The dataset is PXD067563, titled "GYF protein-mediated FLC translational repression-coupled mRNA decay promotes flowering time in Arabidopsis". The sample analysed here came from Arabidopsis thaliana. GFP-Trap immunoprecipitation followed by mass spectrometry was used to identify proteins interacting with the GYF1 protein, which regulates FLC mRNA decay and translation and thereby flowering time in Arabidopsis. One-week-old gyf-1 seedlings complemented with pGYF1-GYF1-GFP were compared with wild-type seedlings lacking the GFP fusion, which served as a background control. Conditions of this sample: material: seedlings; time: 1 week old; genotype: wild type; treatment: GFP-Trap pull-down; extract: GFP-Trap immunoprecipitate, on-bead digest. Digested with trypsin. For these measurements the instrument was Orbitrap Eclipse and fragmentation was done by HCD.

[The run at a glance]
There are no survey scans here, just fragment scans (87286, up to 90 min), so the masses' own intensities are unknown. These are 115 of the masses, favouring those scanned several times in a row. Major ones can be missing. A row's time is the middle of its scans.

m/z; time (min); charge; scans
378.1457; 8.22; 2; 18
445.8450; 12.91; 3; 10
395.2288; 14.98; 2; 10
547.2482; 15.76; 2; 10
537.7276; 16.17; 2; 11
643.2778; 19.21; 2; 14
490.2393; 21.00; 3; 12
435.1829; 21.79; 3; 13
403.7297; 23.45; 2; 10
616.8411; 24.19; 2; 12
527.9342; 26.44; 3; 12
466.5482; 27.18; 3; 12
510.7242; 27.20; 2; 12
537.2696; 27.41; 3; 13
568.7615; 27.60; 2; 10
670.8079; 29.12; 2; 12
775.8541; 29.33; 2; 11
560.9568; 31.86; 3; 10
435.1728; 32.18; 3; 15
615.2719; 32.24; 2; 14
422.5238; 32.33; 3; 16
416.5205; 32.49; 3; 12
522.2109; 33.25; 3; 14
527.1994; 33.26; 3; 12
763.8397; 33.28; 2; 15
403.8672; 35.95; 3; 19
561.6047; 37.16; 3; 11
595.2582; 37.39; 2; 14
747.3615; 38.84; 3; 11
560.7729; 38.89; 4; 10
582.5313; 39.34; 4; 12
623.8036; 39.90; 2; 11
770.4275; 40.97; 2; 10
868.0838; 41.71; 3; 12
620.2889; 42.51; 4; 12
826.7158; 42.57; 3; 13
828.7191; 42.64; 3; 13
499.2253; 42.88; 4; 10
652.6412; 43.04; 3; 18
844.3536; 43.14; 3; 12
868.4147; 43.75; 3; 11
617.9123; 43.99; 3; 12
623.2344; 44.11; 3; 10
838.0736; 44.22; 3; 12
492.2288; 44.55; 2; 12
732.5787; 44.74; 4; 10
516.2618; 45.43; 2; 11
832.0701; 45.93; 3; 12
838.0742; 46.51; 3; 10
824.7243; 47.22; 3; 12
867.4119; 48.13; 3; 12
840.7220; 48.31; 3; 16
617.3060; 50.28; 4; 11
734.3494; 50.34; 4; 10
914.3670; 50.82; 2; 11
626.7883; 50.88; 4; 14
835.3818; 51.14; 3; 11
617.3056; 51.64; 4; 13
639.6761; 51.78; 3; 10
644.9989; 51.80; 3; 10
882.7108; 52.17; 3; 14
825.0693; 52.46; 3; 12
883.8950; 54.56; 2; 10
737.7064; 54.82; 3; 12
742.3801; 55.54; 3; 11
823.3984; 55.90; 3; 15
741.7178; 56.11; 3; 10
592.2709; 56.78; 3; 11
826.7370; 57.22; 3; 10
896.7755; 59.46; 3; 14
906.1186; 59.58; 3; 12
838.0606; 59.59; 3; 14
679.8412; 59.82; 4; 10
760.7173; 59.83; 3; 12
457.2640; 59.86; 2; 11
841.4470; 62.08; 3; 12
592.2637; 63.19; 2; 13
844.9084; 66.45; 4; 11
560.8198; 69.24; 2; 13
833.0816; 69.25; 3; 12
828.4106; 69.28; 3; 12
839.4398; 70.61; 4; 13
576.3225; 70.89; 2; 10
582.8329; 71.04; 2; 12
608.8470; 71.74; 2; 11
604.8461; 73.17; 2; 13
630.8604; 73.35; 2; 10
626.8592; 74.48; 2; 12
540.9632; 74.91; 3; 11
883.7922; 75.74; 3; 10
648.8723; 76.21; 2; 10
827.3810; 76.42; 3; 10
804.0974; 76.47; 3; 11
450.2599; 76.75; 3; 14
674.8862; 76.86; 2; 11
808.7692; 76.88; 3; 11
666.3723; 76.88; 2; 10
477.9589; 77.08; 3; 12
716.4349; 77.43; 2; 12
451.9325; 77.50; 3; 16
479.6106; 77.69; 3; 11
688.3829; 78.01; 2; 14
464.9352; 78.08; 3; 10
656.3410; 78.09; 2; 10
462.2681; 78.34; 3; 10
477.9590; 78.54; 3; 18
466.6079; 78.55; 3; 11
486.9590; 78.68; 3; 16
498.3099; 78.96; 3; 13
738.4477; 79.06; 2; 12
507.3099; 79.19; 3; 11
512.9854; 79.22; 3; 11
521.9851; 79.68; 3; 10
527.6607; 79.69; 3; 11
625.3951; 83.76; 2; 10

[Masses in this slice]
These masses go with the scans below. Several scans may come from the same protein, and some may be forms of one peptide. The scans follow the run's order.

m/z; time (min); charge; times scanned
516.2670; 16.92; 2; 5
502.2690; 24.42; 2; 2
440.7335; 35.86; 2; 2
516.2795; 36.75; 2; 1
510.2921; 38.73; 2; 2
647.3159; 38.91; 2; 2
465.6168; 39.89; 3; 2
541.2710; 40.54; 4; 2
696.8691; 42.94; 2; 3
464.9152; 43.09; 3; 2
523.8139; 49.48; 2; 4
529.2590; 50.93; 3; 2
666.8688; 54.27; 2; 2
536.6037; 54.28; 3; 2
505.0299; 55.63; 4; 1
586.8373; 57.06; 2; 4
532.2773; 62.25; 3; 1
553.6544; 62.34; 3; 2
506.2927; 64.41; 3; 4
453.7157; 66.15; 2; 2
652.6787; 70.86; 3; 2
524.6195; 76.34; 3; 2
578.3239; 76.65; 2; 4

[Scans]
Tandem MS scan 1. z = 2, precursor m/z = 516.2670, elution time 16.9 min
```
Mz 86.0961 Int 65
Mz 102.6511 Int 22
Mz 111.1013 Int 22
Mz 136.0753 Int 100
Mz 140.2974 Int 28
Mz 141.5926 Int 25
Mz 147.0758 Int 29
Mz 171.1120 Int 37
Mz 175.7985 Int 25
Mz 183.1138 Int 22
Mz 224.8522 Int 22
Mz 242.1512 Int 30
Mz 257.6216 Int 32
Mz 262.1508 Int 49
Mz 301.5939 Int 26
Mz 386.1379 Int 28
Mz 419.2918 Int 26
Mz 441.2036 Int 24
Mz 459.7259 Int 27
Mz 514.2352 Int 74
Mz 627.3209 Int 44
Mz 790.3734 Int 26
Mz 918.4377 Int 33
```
Assignment: IGAYIHDSR
P(correct): 0.99
From: Polyprotein of EF-Ts, chloroplastic (PETs, Q9SZD6)
Marked peaks: [(262.1508, "y2"), (514.2352, "y4"), (257.6216, "y4 2+"), (627.3209, "y5"), (790.3734, "y6"), (918.4377, "y8"), (459.7259, "y8 2+"), (171.1120, "b2"), (242.1512, "b3"), (86.0961, "L/I immonium"), (136.0753, "Y immonium")]

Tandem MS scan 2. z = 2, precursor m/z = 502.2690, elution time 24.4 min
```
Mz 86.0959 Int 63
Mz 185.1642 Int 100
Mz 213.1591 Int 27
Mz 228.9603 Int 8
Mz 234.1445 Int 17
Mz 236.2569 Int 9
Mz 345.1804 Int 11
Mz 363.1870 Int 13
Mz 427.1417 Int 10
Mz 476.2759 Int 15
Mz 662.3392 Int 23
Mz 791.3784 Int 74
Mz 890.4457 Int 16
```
Assignment: LVEADIESK
P(correct): 0.99
From: Polyprotein of EF-Ts, chloroplastic (PETs, Q9SZD6)
Marked peaks: [(234.1445, "y2"), (363.1870, "y3"), (476.2759, "y4"), (662.3392, "y6"), (791.3784, "y7"), (890.4457, "y8"), (213.1591, "b2"), (345.1804, "y3-H2O"), (185.1642, "a2"), (86.0959, "L/I immonium")]

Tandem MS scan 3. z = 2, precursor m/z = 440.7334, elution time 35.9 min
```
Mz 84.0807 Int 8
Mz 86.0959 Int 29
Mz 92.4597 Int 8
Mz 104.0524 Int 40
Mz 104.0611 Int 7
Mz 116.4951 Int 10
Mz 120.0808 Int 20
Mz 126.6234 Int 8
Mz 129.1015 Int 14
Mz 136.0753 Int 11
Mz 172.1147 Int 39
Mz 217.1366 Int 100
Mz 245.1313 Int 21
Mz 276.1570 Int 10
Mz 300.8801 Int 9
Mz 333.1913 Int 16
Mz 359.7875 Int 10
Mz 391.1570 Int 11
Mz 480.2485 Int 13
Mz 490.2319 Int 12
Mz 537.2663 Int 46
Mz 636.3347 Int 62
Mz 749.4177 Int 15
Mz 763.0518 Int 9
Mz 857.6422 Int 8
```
Assignment: MLVGGFEK
P(correct): 0.99
From: Lysine--tRNA ligase, chloroplastic/mitochondrial (OVA5, Q9LJE2)
Marked peaks: [(276.1570, "y2"), (480.2485, "y4"), (537.2663, "y5"), (636.3347, "y6"), (749.4177, "y7"), (245.1313, "b2"), (129.1015, "y1-H2O"), (217.1366, "a2"), (84.0807, "K-NH3 immonium"), (86.0959, "L/I immonium"), (104.0524, "M immonium"), (120.0808, "F immonium")]

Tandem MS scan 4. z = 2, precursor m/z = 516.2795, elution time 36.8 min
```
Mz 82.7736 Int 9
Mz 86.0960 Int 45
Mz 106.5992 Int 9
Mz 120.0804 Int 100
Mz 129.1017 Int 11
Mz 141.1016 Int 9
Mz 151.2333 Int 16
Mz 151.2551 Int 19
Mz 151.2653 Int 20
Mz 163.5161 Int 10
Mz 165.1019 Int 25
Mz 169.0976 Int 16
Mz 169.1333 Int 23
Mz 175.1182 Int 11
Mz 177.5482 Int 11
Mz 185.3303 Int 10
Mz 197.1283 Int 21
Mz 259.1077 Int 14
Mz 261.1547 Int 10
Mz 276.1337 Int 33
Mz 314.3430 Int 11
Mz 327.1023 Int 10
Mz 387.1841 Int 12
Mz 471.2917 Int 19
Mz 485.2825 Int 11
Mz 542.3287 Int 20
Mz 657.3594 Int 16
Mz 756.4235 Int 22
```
Assignment: FQVDAPLNK
P(correct): 0.99
From: 12-oxophytodienoate reductase 1 (OPR1, Q8LAH7)
Marked peaks: [(261.1547, "y2"), (471.2917, "y4"), (542.3287, "y5"), (657.3594, "y6"), (756.4235, "y7"), (276.1337, "b2"), (129.1017, "y1-H2O"), (259.1077, "b2-NH3"), (141.1016, "int(AP-CO)"), (169.0976, "int(AP)"), (86.0960, "L/I immonium"), (120.0804, "F immonium")]

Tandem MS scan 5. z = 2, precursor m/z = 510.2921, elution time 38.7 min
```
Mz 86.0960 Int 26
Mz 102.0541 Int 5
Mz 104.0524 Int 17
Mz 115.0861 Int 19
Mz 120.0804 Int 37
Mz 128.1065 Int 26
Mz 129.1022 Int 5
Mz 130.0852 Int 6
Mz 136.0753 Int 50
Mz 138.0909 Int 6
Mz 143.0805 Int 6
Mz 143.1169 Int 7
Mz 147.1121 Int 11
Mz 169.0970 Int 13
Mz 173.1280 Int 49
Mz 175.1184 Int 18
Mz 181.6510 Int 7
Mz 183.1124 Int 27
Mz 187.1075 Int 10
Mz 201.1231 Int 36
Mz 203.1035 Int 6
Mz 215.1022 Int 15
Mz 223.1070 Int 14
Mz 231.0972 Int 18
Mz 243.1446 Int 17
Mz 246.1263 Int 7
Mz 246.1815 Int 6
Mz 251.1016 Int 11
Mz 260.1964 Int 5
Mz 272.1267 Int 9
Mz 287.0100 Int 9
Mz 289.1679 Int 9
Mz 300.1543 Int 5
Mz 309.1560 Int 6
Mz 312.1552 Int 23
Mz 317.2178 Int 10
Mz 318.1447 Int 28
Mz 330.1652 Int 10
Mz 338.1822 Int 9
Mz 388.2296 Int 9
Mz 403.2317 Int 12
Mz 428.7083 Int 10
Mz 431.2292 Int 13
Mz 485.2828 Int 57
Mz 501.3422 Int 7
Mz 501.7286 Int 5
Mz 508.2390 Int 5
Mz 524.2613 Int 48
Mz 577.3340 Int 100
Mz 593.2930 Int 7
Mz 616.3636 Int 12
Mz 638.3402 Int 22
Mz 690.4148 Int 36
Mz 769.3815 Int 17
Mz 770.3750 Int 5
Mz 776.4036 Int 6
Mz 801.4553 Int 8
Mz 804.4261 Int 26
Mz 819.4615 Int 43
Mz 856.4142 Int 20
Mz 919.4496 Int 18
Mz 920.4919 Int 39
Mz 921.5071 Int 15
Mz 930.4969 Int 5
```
Assignment: VTELPGYIK
P(correct): 0.99
From: AT4g30010/F6G3_40 (At4g30010, Q9SZV4)
Marked peaks: [(147.1121, "y1"), (260.1964, "y2"), (577.3340, "y5"), (289.1679, "y5 2+"), (690.4148, "y6"), (819.4615, "y7"), (920.4919, "y8"), (201.1231, "b2"), (330.1652, "b3"), (129.1022, "y1-H2O"), (130.0852, "y1-NH3"), (801.4553, "y7-H2O"), (183.1124, "b2-H2O"), (312.1552, "b3-H2O"), (173.1280, "a2"), (203.1035, "int(TE-CO)"), (231.0972, "int(TE)"), (318.1447, "int(PGY)"), (431.2292, "int(LPGY)"), (86.0960, "L/I immonium"), (102.0541, "E immonium"), (136.0753, "Y immonium")]
Apparently also in the isolation window: VDGMDALAVK (2+, m/z 509.77): b2 215.1022, y2 246.1815, y3 317.2178, y5 501.3422, y6 616.3636, y8 804.4261, y9 919.4496

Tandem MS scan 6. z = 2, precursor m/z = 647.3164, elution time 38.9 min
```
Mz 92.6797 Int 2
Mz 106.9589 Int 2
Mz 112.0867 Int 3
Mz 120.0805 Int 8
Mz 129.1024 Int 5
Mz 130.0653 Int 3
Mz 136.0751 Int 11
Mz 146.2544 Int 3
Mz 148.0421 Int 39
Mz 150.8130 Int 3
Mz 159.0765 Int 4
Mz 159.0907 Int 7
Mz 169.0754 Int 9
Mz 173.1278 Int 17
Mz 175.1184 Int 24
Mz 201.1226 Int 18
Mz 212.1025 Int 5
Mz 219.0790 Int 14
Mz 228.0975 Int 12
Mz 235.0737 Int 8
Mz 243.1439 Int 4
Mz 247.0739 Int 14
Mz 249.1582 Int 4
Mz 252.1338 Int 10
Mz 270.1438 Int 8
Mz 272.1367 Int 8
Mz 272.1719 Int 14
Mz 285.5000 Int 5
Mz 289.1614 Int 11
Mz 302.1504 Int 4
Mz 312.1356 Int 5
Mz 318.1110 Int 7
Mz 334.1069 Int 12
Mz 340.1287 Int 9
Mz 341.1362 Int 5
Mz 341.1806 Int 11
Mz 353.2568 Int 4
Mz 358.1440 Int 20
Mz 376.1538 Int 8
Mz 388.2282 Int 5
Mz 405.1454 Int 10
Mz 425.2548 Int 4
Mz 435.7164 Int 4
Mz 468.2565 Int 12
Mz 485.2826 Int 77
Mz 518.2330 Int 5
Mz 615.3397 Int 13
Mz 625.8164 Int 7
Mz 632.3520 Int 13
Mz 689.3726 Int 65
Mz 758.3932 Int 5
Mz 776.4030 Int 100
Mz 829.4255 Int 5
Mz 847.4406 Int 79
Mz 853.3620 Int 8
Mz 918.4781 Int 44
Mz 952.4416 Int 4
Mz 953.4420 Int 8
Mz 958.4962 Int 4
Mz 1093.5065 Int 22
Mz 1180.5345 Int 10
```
Assignment: [+42.0106]-M[+15.9949]GSIALQSWSR
P(correct): 0.95
From: CAAX amino terminal protease family protein (At3g26085, A8MRZ2)
Marked peaks: [(175.1184, "y1"), (776.4030, "y6"), (847.4406, "y7"), (247.0739, "b2"), (334.1069, "b3"), (758.3932, "y6-H2O"), (829.4255, "y7-H2O"), (219.0790, "a2"), (112.0867, "R-NH3 immonium"), (159.0907, "W immonium")]

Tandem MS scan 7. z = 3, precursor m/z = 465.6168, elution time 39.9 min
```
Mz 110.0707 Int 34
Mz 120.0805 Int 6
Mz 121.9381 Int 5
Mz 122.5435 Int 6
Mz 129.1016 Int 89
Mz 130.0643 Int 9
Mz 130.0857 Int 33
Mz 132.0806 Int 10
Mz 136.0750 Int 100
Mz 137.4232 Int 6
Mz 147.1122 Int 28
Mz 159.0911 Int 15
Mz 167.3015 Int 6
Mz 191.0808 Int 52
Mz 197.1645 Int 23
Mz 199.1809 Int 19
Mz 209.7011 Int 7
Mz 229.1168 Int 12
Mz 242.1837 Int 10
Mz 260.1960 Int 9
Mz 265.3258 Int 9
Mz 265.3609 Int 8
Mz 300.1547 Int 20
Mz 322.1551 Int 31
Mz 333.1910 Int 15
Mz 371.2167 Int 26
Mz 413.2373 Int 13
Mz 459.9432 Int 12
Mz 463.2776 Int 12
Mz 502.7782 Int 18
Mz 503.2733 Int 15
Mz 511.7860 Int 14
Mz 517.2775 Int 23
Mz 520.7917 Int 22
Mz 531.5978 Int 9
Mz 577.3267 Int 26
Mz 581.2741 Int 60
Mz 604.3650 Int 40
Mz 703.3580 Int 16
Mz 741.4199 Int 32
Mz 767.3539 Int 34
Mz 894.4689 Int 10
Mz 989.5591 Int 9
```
Assignment: KIIDAIHSGSLLK
P(correct): 0.99
From: Phosphoenolpyruvate carboxykinase (ATP) 1 (PCK1, Q9T074)
Marked peaks: [(147.1122, "y1"), (260.1960, "y2"), (604.3650, "y6"), (741.4199, "y7"), (371.2167, "y7 2+"), (463.2776, "y9 2+"), (520.7917, "y10 2+"), (577.3267, "y11 2+"), (242.1837, "b2"), (511.7860, "b10 2+"), (129.1016, "y1-H2O"), (130.0857, "y1-NH3"), (502.7782, "b10-H2O 2+"), (503.2733, "b10-NH3 2+"), (459.9432, "parent-NH3 3+"), (300.1547, "int(IDA)"), (413.2373, "int(IIDA)"), (110.0707, "H immonium")]

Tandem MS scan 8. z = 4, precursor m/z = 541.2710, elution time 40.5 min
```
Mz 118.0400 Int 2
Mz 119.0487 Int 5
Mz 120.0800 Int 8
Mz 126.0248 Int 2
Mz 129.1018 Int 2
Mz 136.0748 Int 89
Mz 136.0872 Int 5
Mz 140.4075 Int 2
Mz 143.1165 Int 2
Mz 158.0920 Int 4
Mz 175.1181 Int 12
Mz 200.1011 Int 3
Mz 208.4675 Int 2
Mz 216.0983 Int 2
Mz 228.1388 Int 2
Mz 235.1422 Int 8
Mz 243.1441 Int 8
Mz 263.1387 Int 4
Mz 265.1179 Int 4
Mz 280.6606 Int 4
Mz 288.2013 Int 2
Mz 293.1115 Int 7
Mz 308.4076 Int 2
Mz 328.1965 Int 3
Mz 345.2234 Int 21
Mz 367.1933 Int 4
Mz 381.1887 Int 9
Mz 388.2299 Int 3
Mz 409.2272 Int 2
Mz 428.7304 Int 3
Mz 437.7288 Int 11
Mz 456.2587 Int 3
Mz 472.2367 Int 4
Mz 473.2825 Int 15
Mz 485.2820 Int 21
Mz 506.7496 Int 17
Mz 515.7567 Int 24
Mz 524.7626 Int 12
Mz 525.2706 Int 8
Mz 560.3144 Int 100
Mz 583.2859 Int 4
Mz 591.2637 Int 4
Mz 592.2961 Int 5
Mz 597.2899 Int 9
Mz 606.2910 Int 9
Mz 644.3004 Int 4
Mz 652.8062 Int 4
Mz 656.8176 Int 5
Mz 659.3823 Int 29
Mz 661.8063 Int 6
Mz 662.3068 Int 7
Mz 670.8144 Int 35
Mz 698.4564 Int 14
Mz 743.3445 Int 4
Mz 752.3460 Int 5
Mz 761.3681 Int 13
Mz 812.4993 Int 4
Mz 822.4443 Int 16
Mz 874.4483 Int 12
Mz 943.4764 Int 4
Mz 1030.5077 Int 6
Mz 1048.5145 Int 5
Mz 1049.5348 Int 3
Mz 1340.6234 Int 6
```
Assignment: GTGTHHAVLSSYEYVSQGLR
P(correct): 0.99
From: Ribulose bisphosphate carboxylase/oxygenase activase, chloroplastic (RCA, P10896)
Marked peaks: [(175.1181, "y1"), (288.2013, "y2"), (345.2234, "y3"), (473.2825, "y4"), (560.3144, "y5"), (280.6606, "y5 2+"), (659.3823, "y6"), (822.4443, "y7"), (216.0983, "b3"), (591.2637, "b6"), (662.3068, "b7"), (761.3681, "b8"), (381.1887, "b8 2+"), (874.4483, "b9"), (437.7288, "b9 2+"), (1048.5145, "b11"), (524.7626, "b11 2+"), (606.2910, "b12 2+"), (1340.6234, "b13"), (670.8144, "b13 2+"), (752.3460, "b14 2+"), (158.0920, "y1-NH3"), (328.1965, "y3-NH3"), (456.2587, "y4-NH3"), (592.2961, "y10-H2O 2+"), (428.7304, "b9-H2O 2+"), (943.4764, "b10-H2O"), (472.2367, "b10-H2O 2+"), (1030.5077, "b11-H2O"), (515.7567, "b11-H2O 2+"), (597.2899, "b12-H2O 2+"), (661.8063, "b13-H2O 2+"), (235.1422, "int(YV-CO)"), (263.1387, "int(YV)"), (265.1179, "int(YE-CO)"), (293.1115, "int(YE)"), (136.0748, "Y immonium")]

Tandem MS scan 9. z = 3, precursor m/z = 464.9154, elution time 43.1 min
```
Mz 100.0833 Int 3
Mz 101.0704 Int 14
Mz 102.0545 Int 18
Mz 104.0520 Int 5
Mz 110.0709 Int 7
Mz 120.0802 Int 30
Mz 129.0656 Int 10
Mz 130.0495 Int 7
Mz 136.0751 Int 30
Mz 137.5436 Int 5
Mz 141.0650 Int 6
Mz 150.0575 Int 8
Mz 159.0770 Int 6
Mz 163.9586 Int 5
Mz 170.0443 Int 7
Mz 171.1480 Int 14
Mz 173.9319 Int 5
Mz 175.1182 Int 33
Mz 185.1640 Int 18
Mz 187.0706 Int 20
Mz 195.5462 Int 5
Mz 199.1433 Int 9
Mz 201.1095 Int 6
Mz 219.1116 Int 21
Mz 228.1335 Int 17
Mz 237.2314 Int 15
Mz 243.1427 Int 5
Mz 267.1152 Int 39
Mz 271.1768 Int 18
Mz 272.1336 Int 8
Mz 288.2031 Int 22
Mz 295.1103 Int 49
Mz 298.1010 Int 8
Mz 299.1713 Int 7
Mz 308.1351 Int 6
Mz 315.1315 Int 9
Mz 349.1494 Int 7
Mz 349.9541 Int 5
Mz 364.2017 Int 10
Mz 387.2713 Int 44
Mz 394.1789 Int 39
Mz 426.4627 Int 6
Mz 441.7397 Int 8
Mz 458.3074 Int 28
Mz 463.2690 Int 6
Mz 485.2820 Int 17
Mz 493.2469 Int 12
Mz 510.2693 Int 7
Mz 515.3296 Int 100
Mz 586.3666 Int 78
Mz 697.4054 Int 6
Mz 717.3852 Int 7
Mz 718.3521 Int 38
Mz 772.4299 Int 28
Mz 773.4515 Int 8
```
Assignment: YMVVQGEAGAVIR
P(correct): 0.99
From: Profilin-2 (PRF2, Q42418)
Marked peaks: [(175.1182, "y1"), (288.2031, "y2"), (387.2713, "y3"), (458.3074, "y4"), (515.3296, "y5"), (586.3666, "y6"), (772.4299, "y8"), (295.1103, "b2"), (394.1789, "b3"), (493.2469, "b4"), (271.1768, "y2-NH3"), (441.7397, "y9-H2O 2+"), (267.1152, "a2"), (129.0656, "int(AG)"), (159.0770, "int(GE-CO)"), (171.1480, "int(VV-CO)"), (187.0706, "int(GE)"), (199.1433, "int(VV)"), (228.1335, "int(VQ)"), (299.1713, "int(AGAV)"), (315.1315, "int(QGE)"), (101.0704, "Q immonium"), (102.0545, "E immonium"), (104.0520, "M immonium"), (136.0751, "Y immonium")]

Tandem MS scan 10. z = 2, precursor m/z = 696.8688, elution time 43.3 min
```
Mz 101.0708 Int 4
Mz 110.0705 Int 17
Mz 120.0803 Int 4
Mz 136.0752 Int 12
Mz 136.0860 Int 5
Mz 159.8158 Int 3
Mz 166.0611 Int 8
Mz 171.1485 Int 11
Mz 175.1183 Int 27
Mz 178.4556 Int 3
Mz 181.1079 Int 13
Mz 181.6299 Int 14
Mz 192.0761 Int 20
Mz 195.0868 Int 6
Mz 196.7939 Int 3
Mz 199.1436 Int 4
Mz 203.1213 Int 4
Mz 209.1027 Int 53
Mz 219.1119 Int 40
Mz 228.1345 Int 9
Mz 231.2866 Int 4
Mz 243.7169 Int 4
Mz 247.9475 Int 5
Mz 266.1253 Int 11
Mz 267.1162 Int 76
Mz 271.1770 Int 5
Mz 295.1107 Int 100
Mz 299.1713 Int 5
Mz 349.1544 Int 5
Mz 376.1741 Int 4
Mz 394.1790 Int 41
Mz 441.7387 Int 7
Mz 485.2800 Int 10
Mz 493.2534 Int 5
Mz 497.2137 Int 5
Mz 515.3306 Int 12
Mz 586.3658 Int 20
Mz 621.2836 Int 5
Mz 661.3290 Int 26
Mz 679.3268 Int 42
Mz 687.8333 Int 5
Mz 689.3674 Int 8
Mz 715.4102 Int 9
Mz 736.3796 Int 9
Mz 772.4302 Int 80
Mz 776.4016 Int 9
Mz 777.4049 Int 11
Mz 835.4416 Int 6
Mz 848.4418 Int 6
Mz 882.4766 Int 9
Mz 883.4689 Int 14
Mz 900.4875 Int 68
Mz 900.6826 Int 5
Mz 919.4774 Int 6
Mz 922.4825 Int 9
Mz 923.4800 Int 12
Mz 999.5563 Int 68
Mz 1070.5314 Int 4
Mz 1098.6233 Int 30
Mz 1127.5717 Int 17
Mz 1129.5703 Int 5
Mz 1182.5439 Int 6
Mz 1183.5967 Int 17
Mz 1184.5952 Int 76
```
Same neutral mass as scan 9, in a different charge state and at about the same time. Shared peaks include that scan's b2, b3, y1, y5, y6 and y8.
Assignment: YMVVQGEAGAVIR
P(correct): 0.99
From: Profilin-2 (PRF2, Q42418)
Marked peaks: [(175.1183, "y1"), (515.3306, "y5"), (586.3658, "y6"), (715.4102, "y7"), (772.4302, "y8"), (900.4875, "y9"), (999.5563, "y10"), (1098.6233, "y11"), (295.1107, "b2"), (394.1790, "b3"), (271.1770, "y2-NH3"), (882.4766, "y9-H2O"), (883.4689, "y9-NH3"), (441.7387, "y9-H2O 2+"), (267.1162, "a2"), (171.1485, "int(VV-CO)"), (199.1436, "int(VV)"), (228.1345, "int(VQ)"), (299.1713, "int(AGAV)"), (101.0708, "Q immonium"), (136.0752, "Y immonium")]

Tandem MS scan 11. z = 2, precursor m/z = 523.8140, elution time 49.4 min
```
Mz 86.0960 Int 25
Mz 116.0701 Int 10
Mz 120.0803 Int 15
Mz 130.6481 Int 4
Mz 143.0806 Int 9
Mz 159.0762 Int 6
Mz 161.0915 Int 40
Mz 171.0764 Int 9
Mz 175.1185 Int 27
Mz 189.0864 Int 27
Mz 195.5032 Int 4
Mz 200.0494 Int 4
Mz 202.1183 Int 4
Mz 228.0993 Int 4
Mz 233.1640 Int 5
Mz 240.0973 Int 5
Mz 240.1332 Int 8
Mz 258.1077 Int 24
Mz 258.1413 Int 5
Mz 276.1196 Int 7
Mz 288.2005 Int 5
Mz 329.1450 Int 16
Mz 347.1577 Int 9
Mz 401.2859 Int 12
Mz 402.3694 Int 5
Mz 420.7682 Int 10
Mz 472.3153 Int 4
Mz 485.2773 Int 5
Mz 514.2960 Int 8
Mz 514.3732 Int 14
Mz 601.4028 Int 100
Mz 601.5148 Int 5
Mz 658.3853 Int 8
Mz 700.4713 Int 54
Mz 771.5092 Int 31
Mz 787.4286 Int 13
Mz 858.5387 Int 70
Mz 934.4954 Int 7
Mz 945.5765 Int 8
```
Assignment: TSSAVSLILR
P(correct): 0.99
From: T-complex protein 1 subunit alpha (CCT1, P28769)
Marked peaks: [(175.1185, "y1"), (288.2005, "y2"), (401.2859, "y3"), (514.3732, "y4"), (601.4028, "y5"), (700.4713, "y6"), (771.5092, "y7"), (858.5387, "y8"), (945.5765, "y9"), (189.0864, "b2"), (276.1196, "b3"), (347.1577, "b4"), (420.7682, "y8-H2O 2+"), (171.0764, "b2-H2O"), (258.1077, "b3-H2O"), (329.1450, "b4-H2O"), (161.0915, "a2"), (159.0762, "int(SA)"), (86.0960, "L/I immonium")]

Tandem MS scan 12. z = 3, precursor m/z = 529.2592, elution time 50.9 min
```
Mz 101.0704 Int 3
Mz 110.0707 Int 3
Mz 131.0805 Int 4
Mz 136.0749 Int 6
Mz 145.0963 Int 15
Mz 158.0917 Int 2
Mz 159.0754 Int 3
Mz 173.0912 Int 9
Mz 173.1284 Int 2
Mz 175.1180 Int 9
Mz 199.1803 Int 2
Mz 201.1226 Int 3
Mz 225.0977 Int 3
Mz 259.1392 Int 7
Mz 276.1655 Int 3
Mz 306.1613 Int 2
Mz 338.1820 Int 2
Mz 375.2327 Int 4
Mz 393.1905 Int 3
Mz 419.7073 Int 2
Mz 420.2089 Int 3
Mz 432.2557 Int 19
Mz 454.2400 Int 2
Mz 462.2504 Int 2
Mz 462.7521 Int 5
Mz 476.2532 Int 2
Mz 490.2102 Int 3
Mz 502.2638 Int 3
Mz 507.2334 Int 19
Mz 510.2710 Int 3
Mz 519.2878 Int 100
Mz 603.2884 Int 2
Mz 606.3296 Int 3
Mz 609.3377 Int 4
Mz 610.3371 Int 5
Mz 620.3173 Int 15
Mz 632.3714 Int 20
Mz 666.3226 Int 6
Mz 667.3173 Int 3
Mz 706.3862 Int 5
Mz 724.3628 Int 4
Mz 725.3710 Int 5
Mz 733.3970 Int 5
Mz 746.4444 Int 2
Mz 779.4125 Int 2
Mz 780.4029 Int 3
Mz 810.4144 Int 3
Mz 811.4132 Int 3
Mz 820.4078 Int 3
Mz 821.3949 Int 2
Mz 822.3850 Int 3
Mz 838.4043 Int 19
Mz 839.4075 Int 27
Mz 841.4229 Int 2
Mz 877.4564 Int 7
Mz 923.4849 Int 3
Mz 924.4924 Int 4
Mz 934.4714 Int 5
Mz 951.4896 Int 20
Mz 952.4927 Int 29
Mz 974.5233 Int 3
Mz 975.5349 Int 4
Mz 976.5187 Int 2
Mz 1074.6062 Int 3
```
Assignment: SAQGTTYGSLLNSMR
P(correct): 0.99
From: Metacaspase-1 (AMC1, Q7XJE6)
Marked peaks: [(175.1180, "y1"), (306.1613, "y2"), (393.1905, "y3"), (507.2334, "y4"), (620.3173, "y5"), (733.3970, "y6"), (877.4564, "y8"), (159.0754, "b2"), (158.0917, "y1-NH3"), (490.2102, "y4-NH3"), (603.2884, "y5-NH3"), (131.0805, "a2"), (259.1392, "a3"), (101.0704, "Q immonium"), (136.0749, "Y immonium")]
Apparently also in the isolation window: TALSHVDNLISGVTR (3+, m/z 528.29): b2 173.0912, y2 276.1655, y3 375.2327, y4 432.2557, y5 519.2878, b6 609.3377, y6 632.3714, b7 724.3628, b8 838.4043, b9 951.4896, y9 974.5233

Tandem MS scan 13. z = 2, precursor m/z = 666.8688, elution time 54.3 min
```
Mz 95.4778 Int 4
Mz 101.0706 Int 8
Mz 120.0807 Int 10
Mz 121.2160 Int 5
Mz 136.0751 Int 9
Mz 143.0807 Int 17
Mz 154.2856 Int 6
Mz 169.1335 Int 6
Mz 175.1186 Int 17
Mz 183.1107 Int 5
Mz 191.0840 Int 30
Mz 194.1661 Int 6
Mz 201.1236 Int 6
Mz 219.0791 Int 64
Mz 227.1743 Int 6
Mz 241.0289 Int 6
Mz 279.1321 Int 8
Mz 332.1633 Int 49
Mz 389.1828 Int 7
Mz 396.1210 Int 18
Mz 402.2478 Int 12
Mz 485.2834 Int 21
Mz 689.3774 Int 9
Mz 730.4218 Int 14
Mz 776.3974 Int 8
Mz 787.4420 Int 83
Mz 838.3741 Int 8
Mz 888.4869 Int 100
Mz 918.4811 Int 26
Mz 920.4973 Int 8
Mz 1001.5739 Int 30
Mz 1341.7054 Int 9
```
Assignment: SMLLTGGSAIGGLR
P(correct): 0.99
From: Metacaspase-1 (AMC1, Q7XJE6)
Marked peaks: [(175.1186, "y1"), (402.2478, "y4"), (730.4218, "y8"), (787.4420, "y9"), (888.4869, "y10"), (1001.5739, "y11"), (219.0791, "b2"), (332.1633, "b3"), (191.0840, "a2"), (227.1743, "int(LL)")]

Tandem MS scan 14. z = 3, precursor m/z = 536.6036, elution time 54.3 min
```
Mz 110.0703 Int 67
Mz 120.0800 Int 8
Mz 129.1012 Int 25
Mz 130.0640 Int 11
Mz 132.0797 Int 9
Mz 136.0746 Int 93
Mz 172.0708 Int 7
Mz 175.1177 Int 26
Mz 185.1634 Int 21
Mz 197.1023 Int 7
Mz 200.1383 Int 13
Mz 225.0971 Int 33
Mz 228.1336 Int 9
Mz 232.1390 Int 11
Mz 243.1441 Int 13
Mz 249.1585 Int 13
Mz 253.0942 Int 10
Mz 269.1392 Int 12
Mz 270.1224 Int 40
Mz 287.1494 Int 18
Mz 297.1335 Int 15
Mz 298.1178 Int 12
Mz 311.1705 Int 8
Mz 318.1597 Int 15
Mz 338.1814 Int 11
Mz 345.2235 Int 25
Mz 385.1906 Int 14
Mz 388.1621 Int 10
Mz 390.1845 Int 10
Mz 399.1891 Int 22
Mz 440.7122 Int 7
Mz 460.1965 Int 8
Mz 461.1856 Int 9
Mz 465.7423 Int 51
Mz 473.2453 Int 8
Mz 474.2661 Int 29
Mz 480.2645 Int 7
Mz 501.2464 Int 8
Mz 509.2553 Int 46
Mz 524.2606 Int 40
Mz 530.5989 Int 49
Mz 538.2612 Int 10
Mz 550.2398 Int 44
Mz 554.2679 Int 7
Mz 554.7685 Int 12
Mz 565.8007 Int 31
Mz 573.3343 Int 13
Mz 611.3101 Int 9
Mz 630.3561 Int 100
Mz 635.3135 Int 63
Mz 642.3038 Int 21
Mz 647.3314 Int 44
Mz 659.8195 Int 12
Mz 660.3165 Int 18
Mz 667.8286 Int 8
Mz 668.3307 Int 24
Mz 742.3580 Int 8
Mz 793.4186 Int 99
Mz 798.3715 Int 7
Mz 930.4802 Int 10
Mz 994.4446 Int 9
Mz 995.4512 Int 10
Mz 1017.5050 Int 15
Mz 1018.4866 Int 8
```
Assignment: QWYLSHYGVELGR
P(correct): 0.99
From: Small ribosomal subunit protein eS8z (RPS8A, Q93VG5)
Marked peaks: [(175.1177, "y1"), (232.1390, "y2"), (345.2235, "y3"), (474.2661, "y4"), (573.3343, "y5"), (630.3561, "y6"), (793.4186, "y7"), (930.4802, "y8"), (465.7423, "y8 2+"), (1017.5050, "y9"), (509.2553, "y9 2+"), (565.8007, "y10 2+"), (647.3314, "y11 2+"), (297.1335, "b2-H2O"), (298.1178, "b2-NH3"), (460.1965, "b3-H2O"), (461.1856, "b3-NH3"), (660.3165, "b5-H2O"), (399.1891, "b6-H2O 2+"), (287.1494, "a2"), (530.5989, "parent-H2O 3+"), (197.1023, "int(SH-CO)"), (225.0971, "int(SH)"), (338.1814, "int(LSH)"), (388.1621, "int(SHY)"), (501.2464, "int(YLSH)"), (110.0703, "H immonium"), (136.0746, "Y immonium")]

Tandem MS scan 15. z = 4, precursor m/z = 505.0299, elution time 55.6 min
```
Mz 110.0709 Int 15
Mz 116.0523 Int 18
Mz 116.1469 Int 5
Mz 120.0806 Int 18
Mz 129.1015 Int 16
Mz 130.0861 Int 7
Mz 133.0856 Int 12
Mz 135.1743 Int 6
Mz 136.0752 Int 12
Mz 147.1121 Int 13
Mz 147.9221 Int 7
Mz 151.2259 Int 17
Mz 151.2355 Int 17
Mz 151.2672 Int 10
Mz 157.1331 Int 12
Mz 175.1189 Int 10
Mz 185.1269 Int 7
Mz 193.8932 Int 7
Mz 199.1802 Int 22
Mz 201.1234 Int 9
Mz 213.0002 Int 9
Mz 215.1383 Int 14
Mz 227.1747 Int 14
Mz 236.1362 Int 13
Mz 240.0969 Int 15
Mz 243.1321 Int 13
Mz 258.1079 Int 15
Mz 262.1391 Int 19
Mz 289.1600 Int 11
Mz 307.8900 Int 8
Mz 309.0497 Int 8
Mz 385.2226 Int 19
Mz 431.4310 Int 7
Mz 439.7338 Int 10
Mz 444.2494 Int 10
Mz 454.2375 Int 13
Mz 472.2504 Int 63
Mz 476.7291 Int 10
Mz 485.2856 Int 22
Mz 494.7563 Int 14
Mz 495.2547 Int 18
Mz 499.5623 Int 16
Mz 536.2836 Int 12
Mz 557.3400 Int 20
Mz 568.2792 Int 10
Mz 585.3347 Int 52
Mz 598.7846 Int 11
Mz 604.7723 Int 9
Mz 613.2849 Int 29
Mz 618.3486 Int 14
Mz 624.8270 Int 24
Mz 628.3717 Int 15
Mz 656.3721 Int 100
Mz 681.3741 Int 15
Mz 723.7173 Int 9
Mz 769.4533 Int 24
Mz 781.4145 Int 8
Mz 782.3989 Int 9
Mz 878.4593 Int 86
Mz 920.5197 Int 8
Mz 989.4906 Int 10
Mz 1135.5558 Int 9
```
Assignment: RLDSLALLEQPYIKDDK
P(correct): 0.99
From: Polyprotein of EF-Ts, chloroplastic (PETs, Q9SZD6)
Marked peaks: [(147.1121, "y1"), (262.1391, "y2"), (618.3486, "y5"), (781.4145, "y6"), (878.4593, "y7"), (439.7338, "y7 2+"), (1135.5558, "y9"), (568.2792, "y9 2+"), (624.8270, "y10 2+"), (681.3741, "y11 2+"), (385.2226, "b3"), (472.2504, "b4"), (585.3347, "b5"), (656.3721, "b6"), (769.4533, "b7"), (129.1015, "y1-H2O"), (130.0861, "y1-NH3"), (989.4906, "y8-NH3"), (494.7563, "y8-H2O 2+"), (495.2547, "y8-NH3 2+"), (454.2375, "b4-H2O"), (557.3400, "a5"), (157.1331, "int(LA-CO)"), (185.1269, "int(LA)"), (199.1802, "int(LL-CO)"), (201.1234, "int(SL)"), (215.1383, "int(LE-CO)"), (227.1747, "int(LL)"), (240.0969, "int(EQ-H2O)"), (243.1321, "int(LE)"), (258.1079, "int(EQ)"), (136.0752, "Y immonium")]

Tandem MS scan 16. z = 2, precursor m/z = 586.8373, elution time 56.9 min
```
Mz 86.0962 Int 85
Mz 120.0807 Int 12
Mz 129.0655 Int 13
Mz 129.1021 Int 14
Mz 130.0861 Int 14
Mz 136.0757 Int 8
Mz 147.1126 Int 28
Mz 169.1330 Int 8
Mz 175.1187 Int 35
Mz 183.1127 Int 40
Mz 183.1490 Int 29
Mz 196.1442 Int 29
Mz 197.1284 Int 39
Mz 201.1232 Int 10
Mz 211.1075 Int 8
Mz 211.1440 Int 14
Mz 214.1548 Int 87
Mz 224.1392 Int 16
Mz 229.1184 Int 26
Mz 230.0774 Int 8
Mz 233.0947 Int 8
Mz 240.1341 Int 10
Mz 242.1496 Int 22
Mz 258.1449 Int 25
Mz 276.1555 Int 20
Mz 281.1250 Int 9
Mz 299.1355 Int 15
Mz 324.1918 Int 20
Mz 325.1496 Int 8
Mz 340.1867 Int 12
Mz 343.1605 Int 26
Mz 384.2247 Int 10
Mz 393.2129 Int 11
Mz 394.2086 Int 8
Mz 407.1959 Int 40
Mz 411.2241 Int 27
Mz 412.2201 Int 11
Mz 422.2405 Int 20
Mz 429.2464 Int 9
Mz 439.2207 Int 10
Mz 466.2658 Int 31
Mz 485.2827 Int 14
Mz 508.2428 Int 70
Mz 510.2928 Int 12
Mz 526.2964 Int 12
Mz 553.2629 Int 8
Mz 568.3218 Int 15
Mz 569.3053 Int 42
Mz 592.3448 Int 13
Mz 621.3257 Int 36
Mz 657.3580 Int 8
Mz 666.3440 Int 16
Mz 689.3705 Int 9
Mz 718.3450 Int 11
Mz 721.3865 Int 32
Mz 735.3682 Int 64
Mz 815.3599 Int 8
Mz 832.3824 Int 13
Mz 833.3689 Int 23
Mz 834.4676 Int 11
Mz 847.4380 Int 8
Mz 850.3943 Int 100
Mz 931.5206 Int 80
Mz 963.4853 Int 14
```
Assignment: QIPIEAVFQK
P(correct): 0.99
From: Large ribosomal subunit protein uL3z (ARP1, P17094)
Marked peaks: [(147.1126, "y1"), (422.2405, "y3"), (592.3448, "y5"), (721.3865, "y6"), (834.4676, "y7"), (931.5206, "y8"), (466.2658, "y8 2+"), (242.1496, "b2"), (129.1021, "y1-H2O"), (130.0861, "y1-NH3"), (258.1449, "y2-NH3"), (224.1392, "b2-H2O"), (214.1548, "a2"), (340.1867, "int(PIE)"), (411.2241, "int(PIEA)"), (510.2928, "int(PIEAV)"), (657.3580, "int(PIEAVF)"), (86.0962, "L/I immonium"), (120.0807, "F immonium")]

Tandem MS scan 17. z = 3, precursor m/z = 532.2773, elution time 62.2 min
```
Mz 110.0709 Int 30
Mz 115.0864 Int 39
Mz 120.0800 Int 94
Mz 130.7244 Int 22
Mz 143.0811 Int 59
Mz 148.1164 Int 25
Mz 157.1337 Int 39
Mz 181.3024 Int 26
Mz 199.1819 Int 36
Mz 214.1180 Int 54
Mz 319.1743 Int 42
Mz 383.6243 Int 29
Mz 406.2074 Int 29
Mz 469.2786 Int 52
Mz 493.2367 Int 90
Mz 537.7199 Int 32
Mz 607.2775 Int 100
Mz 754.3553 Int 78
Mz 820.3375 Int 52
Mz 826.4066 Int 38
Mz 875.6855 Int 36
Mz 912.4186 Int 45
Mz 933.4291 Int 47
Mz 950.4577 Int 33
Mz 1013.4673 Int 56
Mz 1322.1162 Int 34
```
Assignment: AAALAALTSAFNSSSGR
P(correct): 0.99
From: Villin-3 (VLN3, O81645)
Marked peaks: [(319.1743, "y3"), (406.2074, "y4"), (493.2367, "y5"), (607.2775, "y6"), (754.3553, "y7"), (912.4186, "y9"), (1013.4673, "y10"), (143.0811, "b2"), (214.1180, "b3"), (469.2786, "b6"), (115.0864, "a2"), (120.0800, "F immonium")]

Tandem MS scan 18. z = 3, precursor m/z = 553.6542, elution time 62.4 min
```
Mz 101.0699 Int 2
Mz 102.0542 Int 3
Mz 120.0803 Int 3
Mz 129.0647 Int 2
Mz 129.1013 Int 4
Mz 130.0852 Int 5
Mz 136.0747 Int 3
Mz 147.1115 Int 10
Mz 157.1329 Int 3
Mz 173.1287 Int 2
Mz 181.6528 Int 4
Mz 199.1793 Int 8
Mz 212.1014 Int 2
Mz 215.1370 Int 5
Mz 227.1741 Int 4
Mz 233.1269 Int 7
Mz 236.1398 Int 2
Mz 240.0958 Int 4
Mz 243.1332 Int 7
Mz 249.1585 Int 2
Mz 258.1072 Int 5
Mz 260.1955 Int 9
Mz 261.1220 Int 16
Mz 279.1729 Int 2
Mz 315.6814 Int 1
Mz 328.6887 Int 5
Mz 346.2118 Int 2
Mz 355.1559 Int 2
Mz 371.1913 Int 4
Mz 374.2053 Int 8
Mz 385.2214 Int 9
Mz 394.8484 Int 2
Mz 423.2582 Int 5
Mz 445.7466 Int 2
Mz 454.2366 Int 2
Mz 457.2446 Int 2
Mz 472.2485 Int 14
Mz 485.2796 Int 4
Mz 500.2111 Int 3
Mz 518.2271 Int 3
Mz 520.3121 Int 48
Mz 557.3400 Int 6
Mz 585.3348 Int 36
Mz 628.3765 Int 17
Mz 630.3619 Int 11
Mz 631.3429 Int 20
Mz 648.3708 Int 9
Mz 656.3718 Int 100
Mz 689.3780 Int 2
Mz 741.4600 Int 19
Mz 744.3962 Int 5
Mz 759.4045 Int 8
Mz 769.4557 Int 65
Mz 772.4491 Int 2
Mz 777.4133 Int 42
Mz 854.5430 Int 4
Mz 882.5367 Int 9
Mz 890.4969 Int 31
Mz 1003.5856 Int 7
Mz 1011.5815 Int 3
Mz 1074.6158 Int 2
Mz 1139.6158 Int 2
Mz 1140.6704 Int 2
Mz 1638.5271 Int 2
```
Against scan 15, this peptide measures about 358.15 Da lighter. Shared peaks include that scan's b3, b4, b5, b6, b7 and y1. Shifted by that mass, divided by the ion's charge: scan 15's y5 to 260.1955 (y2 here), y6 to 423.2582 (y3 here), y7 to 520.3121 (y4 here), y9 to 777.4133 (y6 here), y10 2+ to 445.7466 (y7 2+ here).
Assignment: RLDSLALLEQPYIK
P(correct): 0.99
From: Polyprotein of EF-Ts, chloroplastic (PETs, Q9SZD6)
Marked peaks: [(147.1115, "y1"), (260.1955, "y2"), (423.2582, "y3"), (520.3121, "y4"), (648.3708, "y5"), (777.4133, "y6"), (890.4969, "y7"), (445.7466, "y7 2+"), (1003.5856, "y8"), (1074.6158, "y9"), (385.2214, "b3"), (472.2485, "b4"), (585.3348, "b5"), (656.3718, "b6"), (328.6887, "b6 2+"), (769.4557, "b7"), (882.5367, "b8"), (1011.5815, "b9"), (129.1013, "y1-H2O"), (130.0852, "y1-NH3"), (631.3429, "y5-NH3"), (759.4045, "y6-H2O"), (454.2366, "b4-H2O"), (557.3400, "a5"), (628.3765, "a6"), (741.4600, "a7"), (854.5430, "a8"), (199.1793, "int(LL-CO)"), (215.1370, "int(LE-CO)"), (227.1741, "int(LL)"), (233.1269, "int(PY-CO)"), (240.0958, "int(EQ-H2O)"), (243.1332, "int(LE)"), (258.1072, "int(EQ)"), (261.1220, "int(PY)"), (371.1913, "int(LEQ)"), (374.2053, "int(PYI)"), (518.2271, "int(EQPY)"), (101.0699, "Q immonium"), (102.0542, "E immonium"), (136.0747, "Y immonium")]

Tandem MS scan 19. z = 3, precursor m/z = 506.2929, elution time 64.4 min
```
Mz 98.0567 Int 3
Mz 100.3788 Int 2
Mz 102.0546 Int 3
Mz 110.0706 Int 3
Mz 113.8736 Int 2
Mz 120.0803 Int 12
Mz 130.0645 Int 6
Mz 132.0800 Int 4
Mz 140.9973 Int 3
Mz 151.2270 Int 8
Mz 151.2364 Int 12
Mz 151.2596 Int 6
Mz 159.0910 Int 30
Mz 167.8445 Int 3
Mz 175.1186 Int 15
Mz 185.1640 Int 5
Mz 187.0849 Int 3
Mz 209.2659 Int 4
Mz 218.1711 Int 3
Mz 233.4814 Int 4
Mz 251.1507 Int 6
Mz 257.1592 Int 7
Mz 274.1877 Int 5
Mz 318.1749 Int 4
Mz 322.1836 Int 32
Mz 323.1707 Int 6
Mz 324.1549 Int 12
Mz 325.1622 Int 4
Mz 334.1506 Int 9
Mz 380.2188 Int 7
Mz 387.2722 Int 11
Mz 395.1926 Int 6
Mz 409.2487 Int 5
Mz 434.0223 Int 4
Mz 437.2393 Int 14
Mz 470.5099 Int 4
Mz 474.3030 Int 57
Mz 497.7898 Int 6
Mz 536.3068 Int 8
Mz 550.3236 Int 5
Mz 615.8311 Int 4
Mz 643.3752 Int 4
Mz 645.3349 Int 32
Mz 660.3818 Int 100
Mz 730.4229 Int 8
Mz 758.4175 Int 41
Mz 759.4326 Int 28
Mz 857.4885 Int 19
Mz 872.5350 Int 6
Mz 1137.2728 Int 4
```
Assignment: IHAPPELVWSIVR
P(correct): 0.99
From: Abscisic acid receptor PYR1 (PYR1, O49686)
Marked peaks: [(175.1186, "y1"), (274.1877, "y2"), (387.2722, "y3"), (474.3030, "y4"), (660.3818, "y5"), (872.5350, "y7"), (251.1507, "b2"), (322.1836, "b3"), (645.3349, "b6"), (323.1707, "b6 2+"), (758.4175, "b7"), (857.4885, "b8"), (257.1592, "y2-NH3"), (730.4229, "a7"), (324.1549, "int(PPE)"), (395.1926, "int(APPE)"), (437.2393, "int(PPEL)"), (536.3068, "int(PPELV)"), (102.0546, "E immonium"), (110.0706, "H immonium"), (159.0910, "W immonium")]

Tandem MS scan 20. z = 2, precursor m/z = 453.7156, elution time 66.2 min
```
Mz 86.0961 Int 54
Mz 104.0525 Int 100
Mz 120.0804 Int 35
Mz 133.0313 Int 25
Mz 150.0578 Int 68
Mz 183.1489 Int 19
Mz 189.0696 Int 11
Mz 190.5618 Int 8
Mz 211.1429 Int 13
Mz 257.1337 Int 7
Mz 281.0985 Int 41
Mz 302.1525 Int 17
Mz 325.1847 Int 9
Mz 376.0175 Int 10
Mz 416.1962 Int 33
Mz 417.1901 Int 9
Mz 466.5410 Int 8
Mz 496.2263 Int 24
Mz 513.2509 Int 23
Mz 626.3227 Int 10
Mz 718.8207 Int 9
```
Assignment: MGINPIMM
P(correct): 0.99
From: Ribulose bisphosphate carboxylase/oxygenase activase, chloroplastic (RCA, P10896)
Marked peaks: [(150.0578, "y1"), (281.0985, "y2"), (189.0696, "b2"), (302.1525, "b3"), (416.1962, "b4"), (513.2509, "b5"), (626.3227, "b6"), (496.2263, "b5-NH3"), (183.1489, "int(PI-CO)"), (211.1429, "int(PI)"), (325.1847, "int(INP)"), (86.0961, "L/I immonium"), (104.0525, "M immonium")]

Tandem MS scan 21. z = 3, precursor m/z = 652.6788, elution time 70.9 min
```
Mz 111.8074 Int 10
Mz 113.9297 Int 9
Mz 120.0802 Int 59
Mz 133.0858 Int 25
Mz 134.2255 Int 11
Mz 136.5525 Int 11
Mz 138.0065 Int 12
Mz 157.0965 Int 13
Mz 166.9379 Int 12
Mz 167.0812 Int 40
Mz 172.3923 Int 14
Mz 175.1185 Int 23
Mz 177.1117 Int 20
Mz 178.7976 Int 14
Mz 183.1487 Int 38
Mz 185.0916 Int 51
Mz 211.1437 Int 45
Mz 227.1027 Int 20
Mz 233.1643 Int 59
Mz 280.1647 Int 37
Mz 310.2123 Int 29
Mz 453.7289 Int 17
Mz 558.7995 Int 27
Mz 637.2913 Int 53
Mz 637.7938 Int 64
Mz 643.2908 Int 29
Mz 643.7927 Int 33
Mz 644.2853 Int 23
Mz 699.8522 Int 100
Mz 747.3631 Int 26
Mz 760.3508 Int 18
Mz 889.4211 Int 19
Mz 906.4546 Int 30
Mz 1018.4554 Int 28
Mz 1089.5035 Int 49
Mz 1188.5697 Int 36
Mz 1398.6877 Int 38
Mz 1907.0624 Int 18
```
Assignment: LFPSIPLVAEEDSHFVR
P(correct): 0.90
From: Putative 3'(2'),5'-bisphosphate nucleotidase, mitochondrial (At4g05090, Q9M0Y6)
Marked peaks: [(175.1185, "y1"), (889.4211, "y7"), (1018.4554, "y8"), (1089.5035, "y9"), (1188.5697, "y10"), (699.8522, "y12 2+"), (1398.6877, "b13"), (233.1643, "a2"), (310.2123, "int(PLV)"), (120.0802, "F immonium")]

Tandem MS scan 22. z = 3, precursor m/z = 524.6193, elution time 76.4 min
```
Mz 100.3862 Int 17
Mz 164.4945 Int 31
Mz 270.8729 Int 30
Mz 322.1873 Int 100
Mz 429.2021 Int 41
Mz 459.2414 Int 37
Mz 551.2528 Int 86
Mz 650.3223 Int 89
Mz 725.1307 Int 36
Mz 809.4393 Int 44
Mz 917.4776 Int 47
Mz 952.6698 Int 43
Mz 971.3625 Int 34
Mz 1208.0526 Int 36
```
Assignment: LGIEEIPGIVNDFR
P(correct): 0.90
From: 12-oxophytodienoate reductase 1 (OPR1, Q8LAH7)
Marked peaks: [(322.1873, "y2"), (551.2528, "y4"), (650.3223, "y5"), (917.4776, "y8"), (459.2414, "y8 2+"), (809.4393, "b8")]

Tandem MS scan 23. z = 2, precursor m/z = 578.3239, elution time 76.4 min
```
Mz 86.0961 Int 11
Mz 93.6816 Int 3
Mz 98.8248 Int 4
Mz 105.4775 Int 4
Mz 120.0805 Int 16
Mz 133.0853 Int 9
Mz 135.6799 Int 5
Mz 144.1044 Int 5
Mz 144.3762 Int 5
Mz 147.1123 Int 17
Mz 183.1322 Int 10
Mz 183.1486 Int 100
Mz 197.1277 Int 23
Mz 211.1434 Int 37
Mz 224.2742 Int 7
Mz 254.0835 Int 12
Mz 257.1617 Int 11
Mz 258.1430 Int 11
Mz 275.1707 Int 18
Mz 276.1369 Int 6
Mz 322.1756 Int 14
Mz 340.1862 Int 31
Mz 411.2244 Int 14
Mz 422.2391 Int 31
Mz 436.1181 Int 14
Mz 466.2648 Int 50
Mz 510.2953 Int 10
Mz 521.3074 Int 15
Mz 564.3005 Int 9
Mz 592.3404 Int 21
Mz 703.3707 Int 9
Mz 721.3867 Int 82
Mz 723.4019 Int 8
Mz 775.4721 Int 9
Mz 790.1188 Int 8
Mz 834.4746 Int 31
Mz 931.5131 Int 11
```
Relative to scan 16, this peptide measures about 17.03 Da lighter. Recurring here: that scan's y1, y3, y5, y6, y7 and y8 2+.
Assignment: [-17.0265]-QIPIEAVFQK
P(correct): 0.99
From: Large ribosomal subunit protein uL3z (ARP1, P17094)
Marked peaks: [(147.1123, "y1"), (275.1707, "y2"), (422.2391, "y3"), (521.3074, "y4"), (592.3404, "y5"), (721.3867, "y6"), (834.4746, "y7"), (466.2648, "y8 2+"), (322.1756, "b3"), (564.3005, "b5"), (257.1617, "y2-H2O"), (258.1430, "y2-NH3"), (703.3707, "y6-H2O"), (197.1277, "a2"), (183.1486, "int(IP-CO)"), (211.1434, "int(IP)"), (340.1862, "int(PIE)"), (411.2244, "int(PIEA)"), (86.0961, "L/I immonium"), (120.0805, "F immonium")]

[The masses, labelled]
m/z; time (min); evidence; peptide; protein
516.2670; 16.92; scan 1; IGAYIHDSR; PETs
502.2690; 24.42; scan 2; LVEADIESK; PETs
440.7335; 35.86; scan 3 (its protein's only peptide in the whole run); MLVGGFEK; OVA5 (rests on one peptide)
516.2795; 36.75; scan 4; FQVDAPLNK; OPR1
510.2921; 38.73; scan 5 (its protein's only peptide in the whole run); VTELPGYIK; AT4g30010/F6G3_40 (Q9SZV4) (rests on one peptide)
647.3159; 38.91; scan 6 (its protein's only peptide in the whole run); [+42.0106]-M[+15.9949]GSIALQSWSR; CAAX amino terminal protease family protein (A8MRZ2) (rests on one peptide)
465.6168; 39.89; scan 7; KIIDAIHSGSLLK; PCK1
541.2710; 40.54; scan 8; GTGTHHAVLSSYEYVSQGLR; RCA
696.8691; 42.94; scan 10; YMVVQGEAGAVIR; PRF2
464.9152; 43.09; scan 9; YMVVQGEAGAVIR; PRF2
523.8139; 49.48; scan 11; TSSAVSLILR; CCT1
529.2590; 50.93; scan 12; SAQGTTYGSLLNSMR; AMC1
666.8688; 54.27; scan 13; SMLLTGGSAIGGLR; AMC1
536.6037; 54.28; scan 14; QWYLSHYGVELGR; RPS8A
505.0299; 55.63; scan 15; RLDSLALLEQPYIKDDK; PETs
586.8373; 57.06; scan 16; QIPIEAVFQK; ARP1
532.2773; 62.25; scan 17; AAALAALTSAFNSSSGR; VLN3
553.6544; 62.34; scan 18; RLDSLALLEQPYIK; PETs
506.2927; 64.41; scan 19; IHAPPELVWSIVR; PYR1
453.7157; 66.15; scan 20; MGINPIMM; RCA
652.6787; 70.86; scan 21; LFPSIPLVAEEDSHFVR; At4g05090
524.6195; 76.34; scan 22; LGIEEIPGIVNDFR; OPR1
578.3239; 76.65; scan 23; [-17.0265]-QIPIEAVFQK; ARP1

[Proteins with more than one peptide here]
- Scans 1, 2, 15 and 18: 4 peptides of Polyprotein of EF-Ts, chloroplastic (PETs, Q9SZD6). These scans cover residues 190-198, 577-585 and 667-683 of its 953 residues.
- Scans 4 and 22: 2 peptides of 12-oxophytodienoate reductase 1 (OPR1, Q8LAH7). These scans cover residues 153-166 and 339-347 of its 372 residues.
- Scans 8 and 20: 2 peptides of Ribulose bisphosphate carboxylase/oxygenase activase, chloroplastic (RCA, P10896). These scans cover residues 101-120 and 182-189 of its 474 residues.
- Scans 12 and 13: 2 peptides of Metacaspase-1 (AMC1, Q7XJE6). These scans cover residues 298-312 and 334-347 of its 367 residues.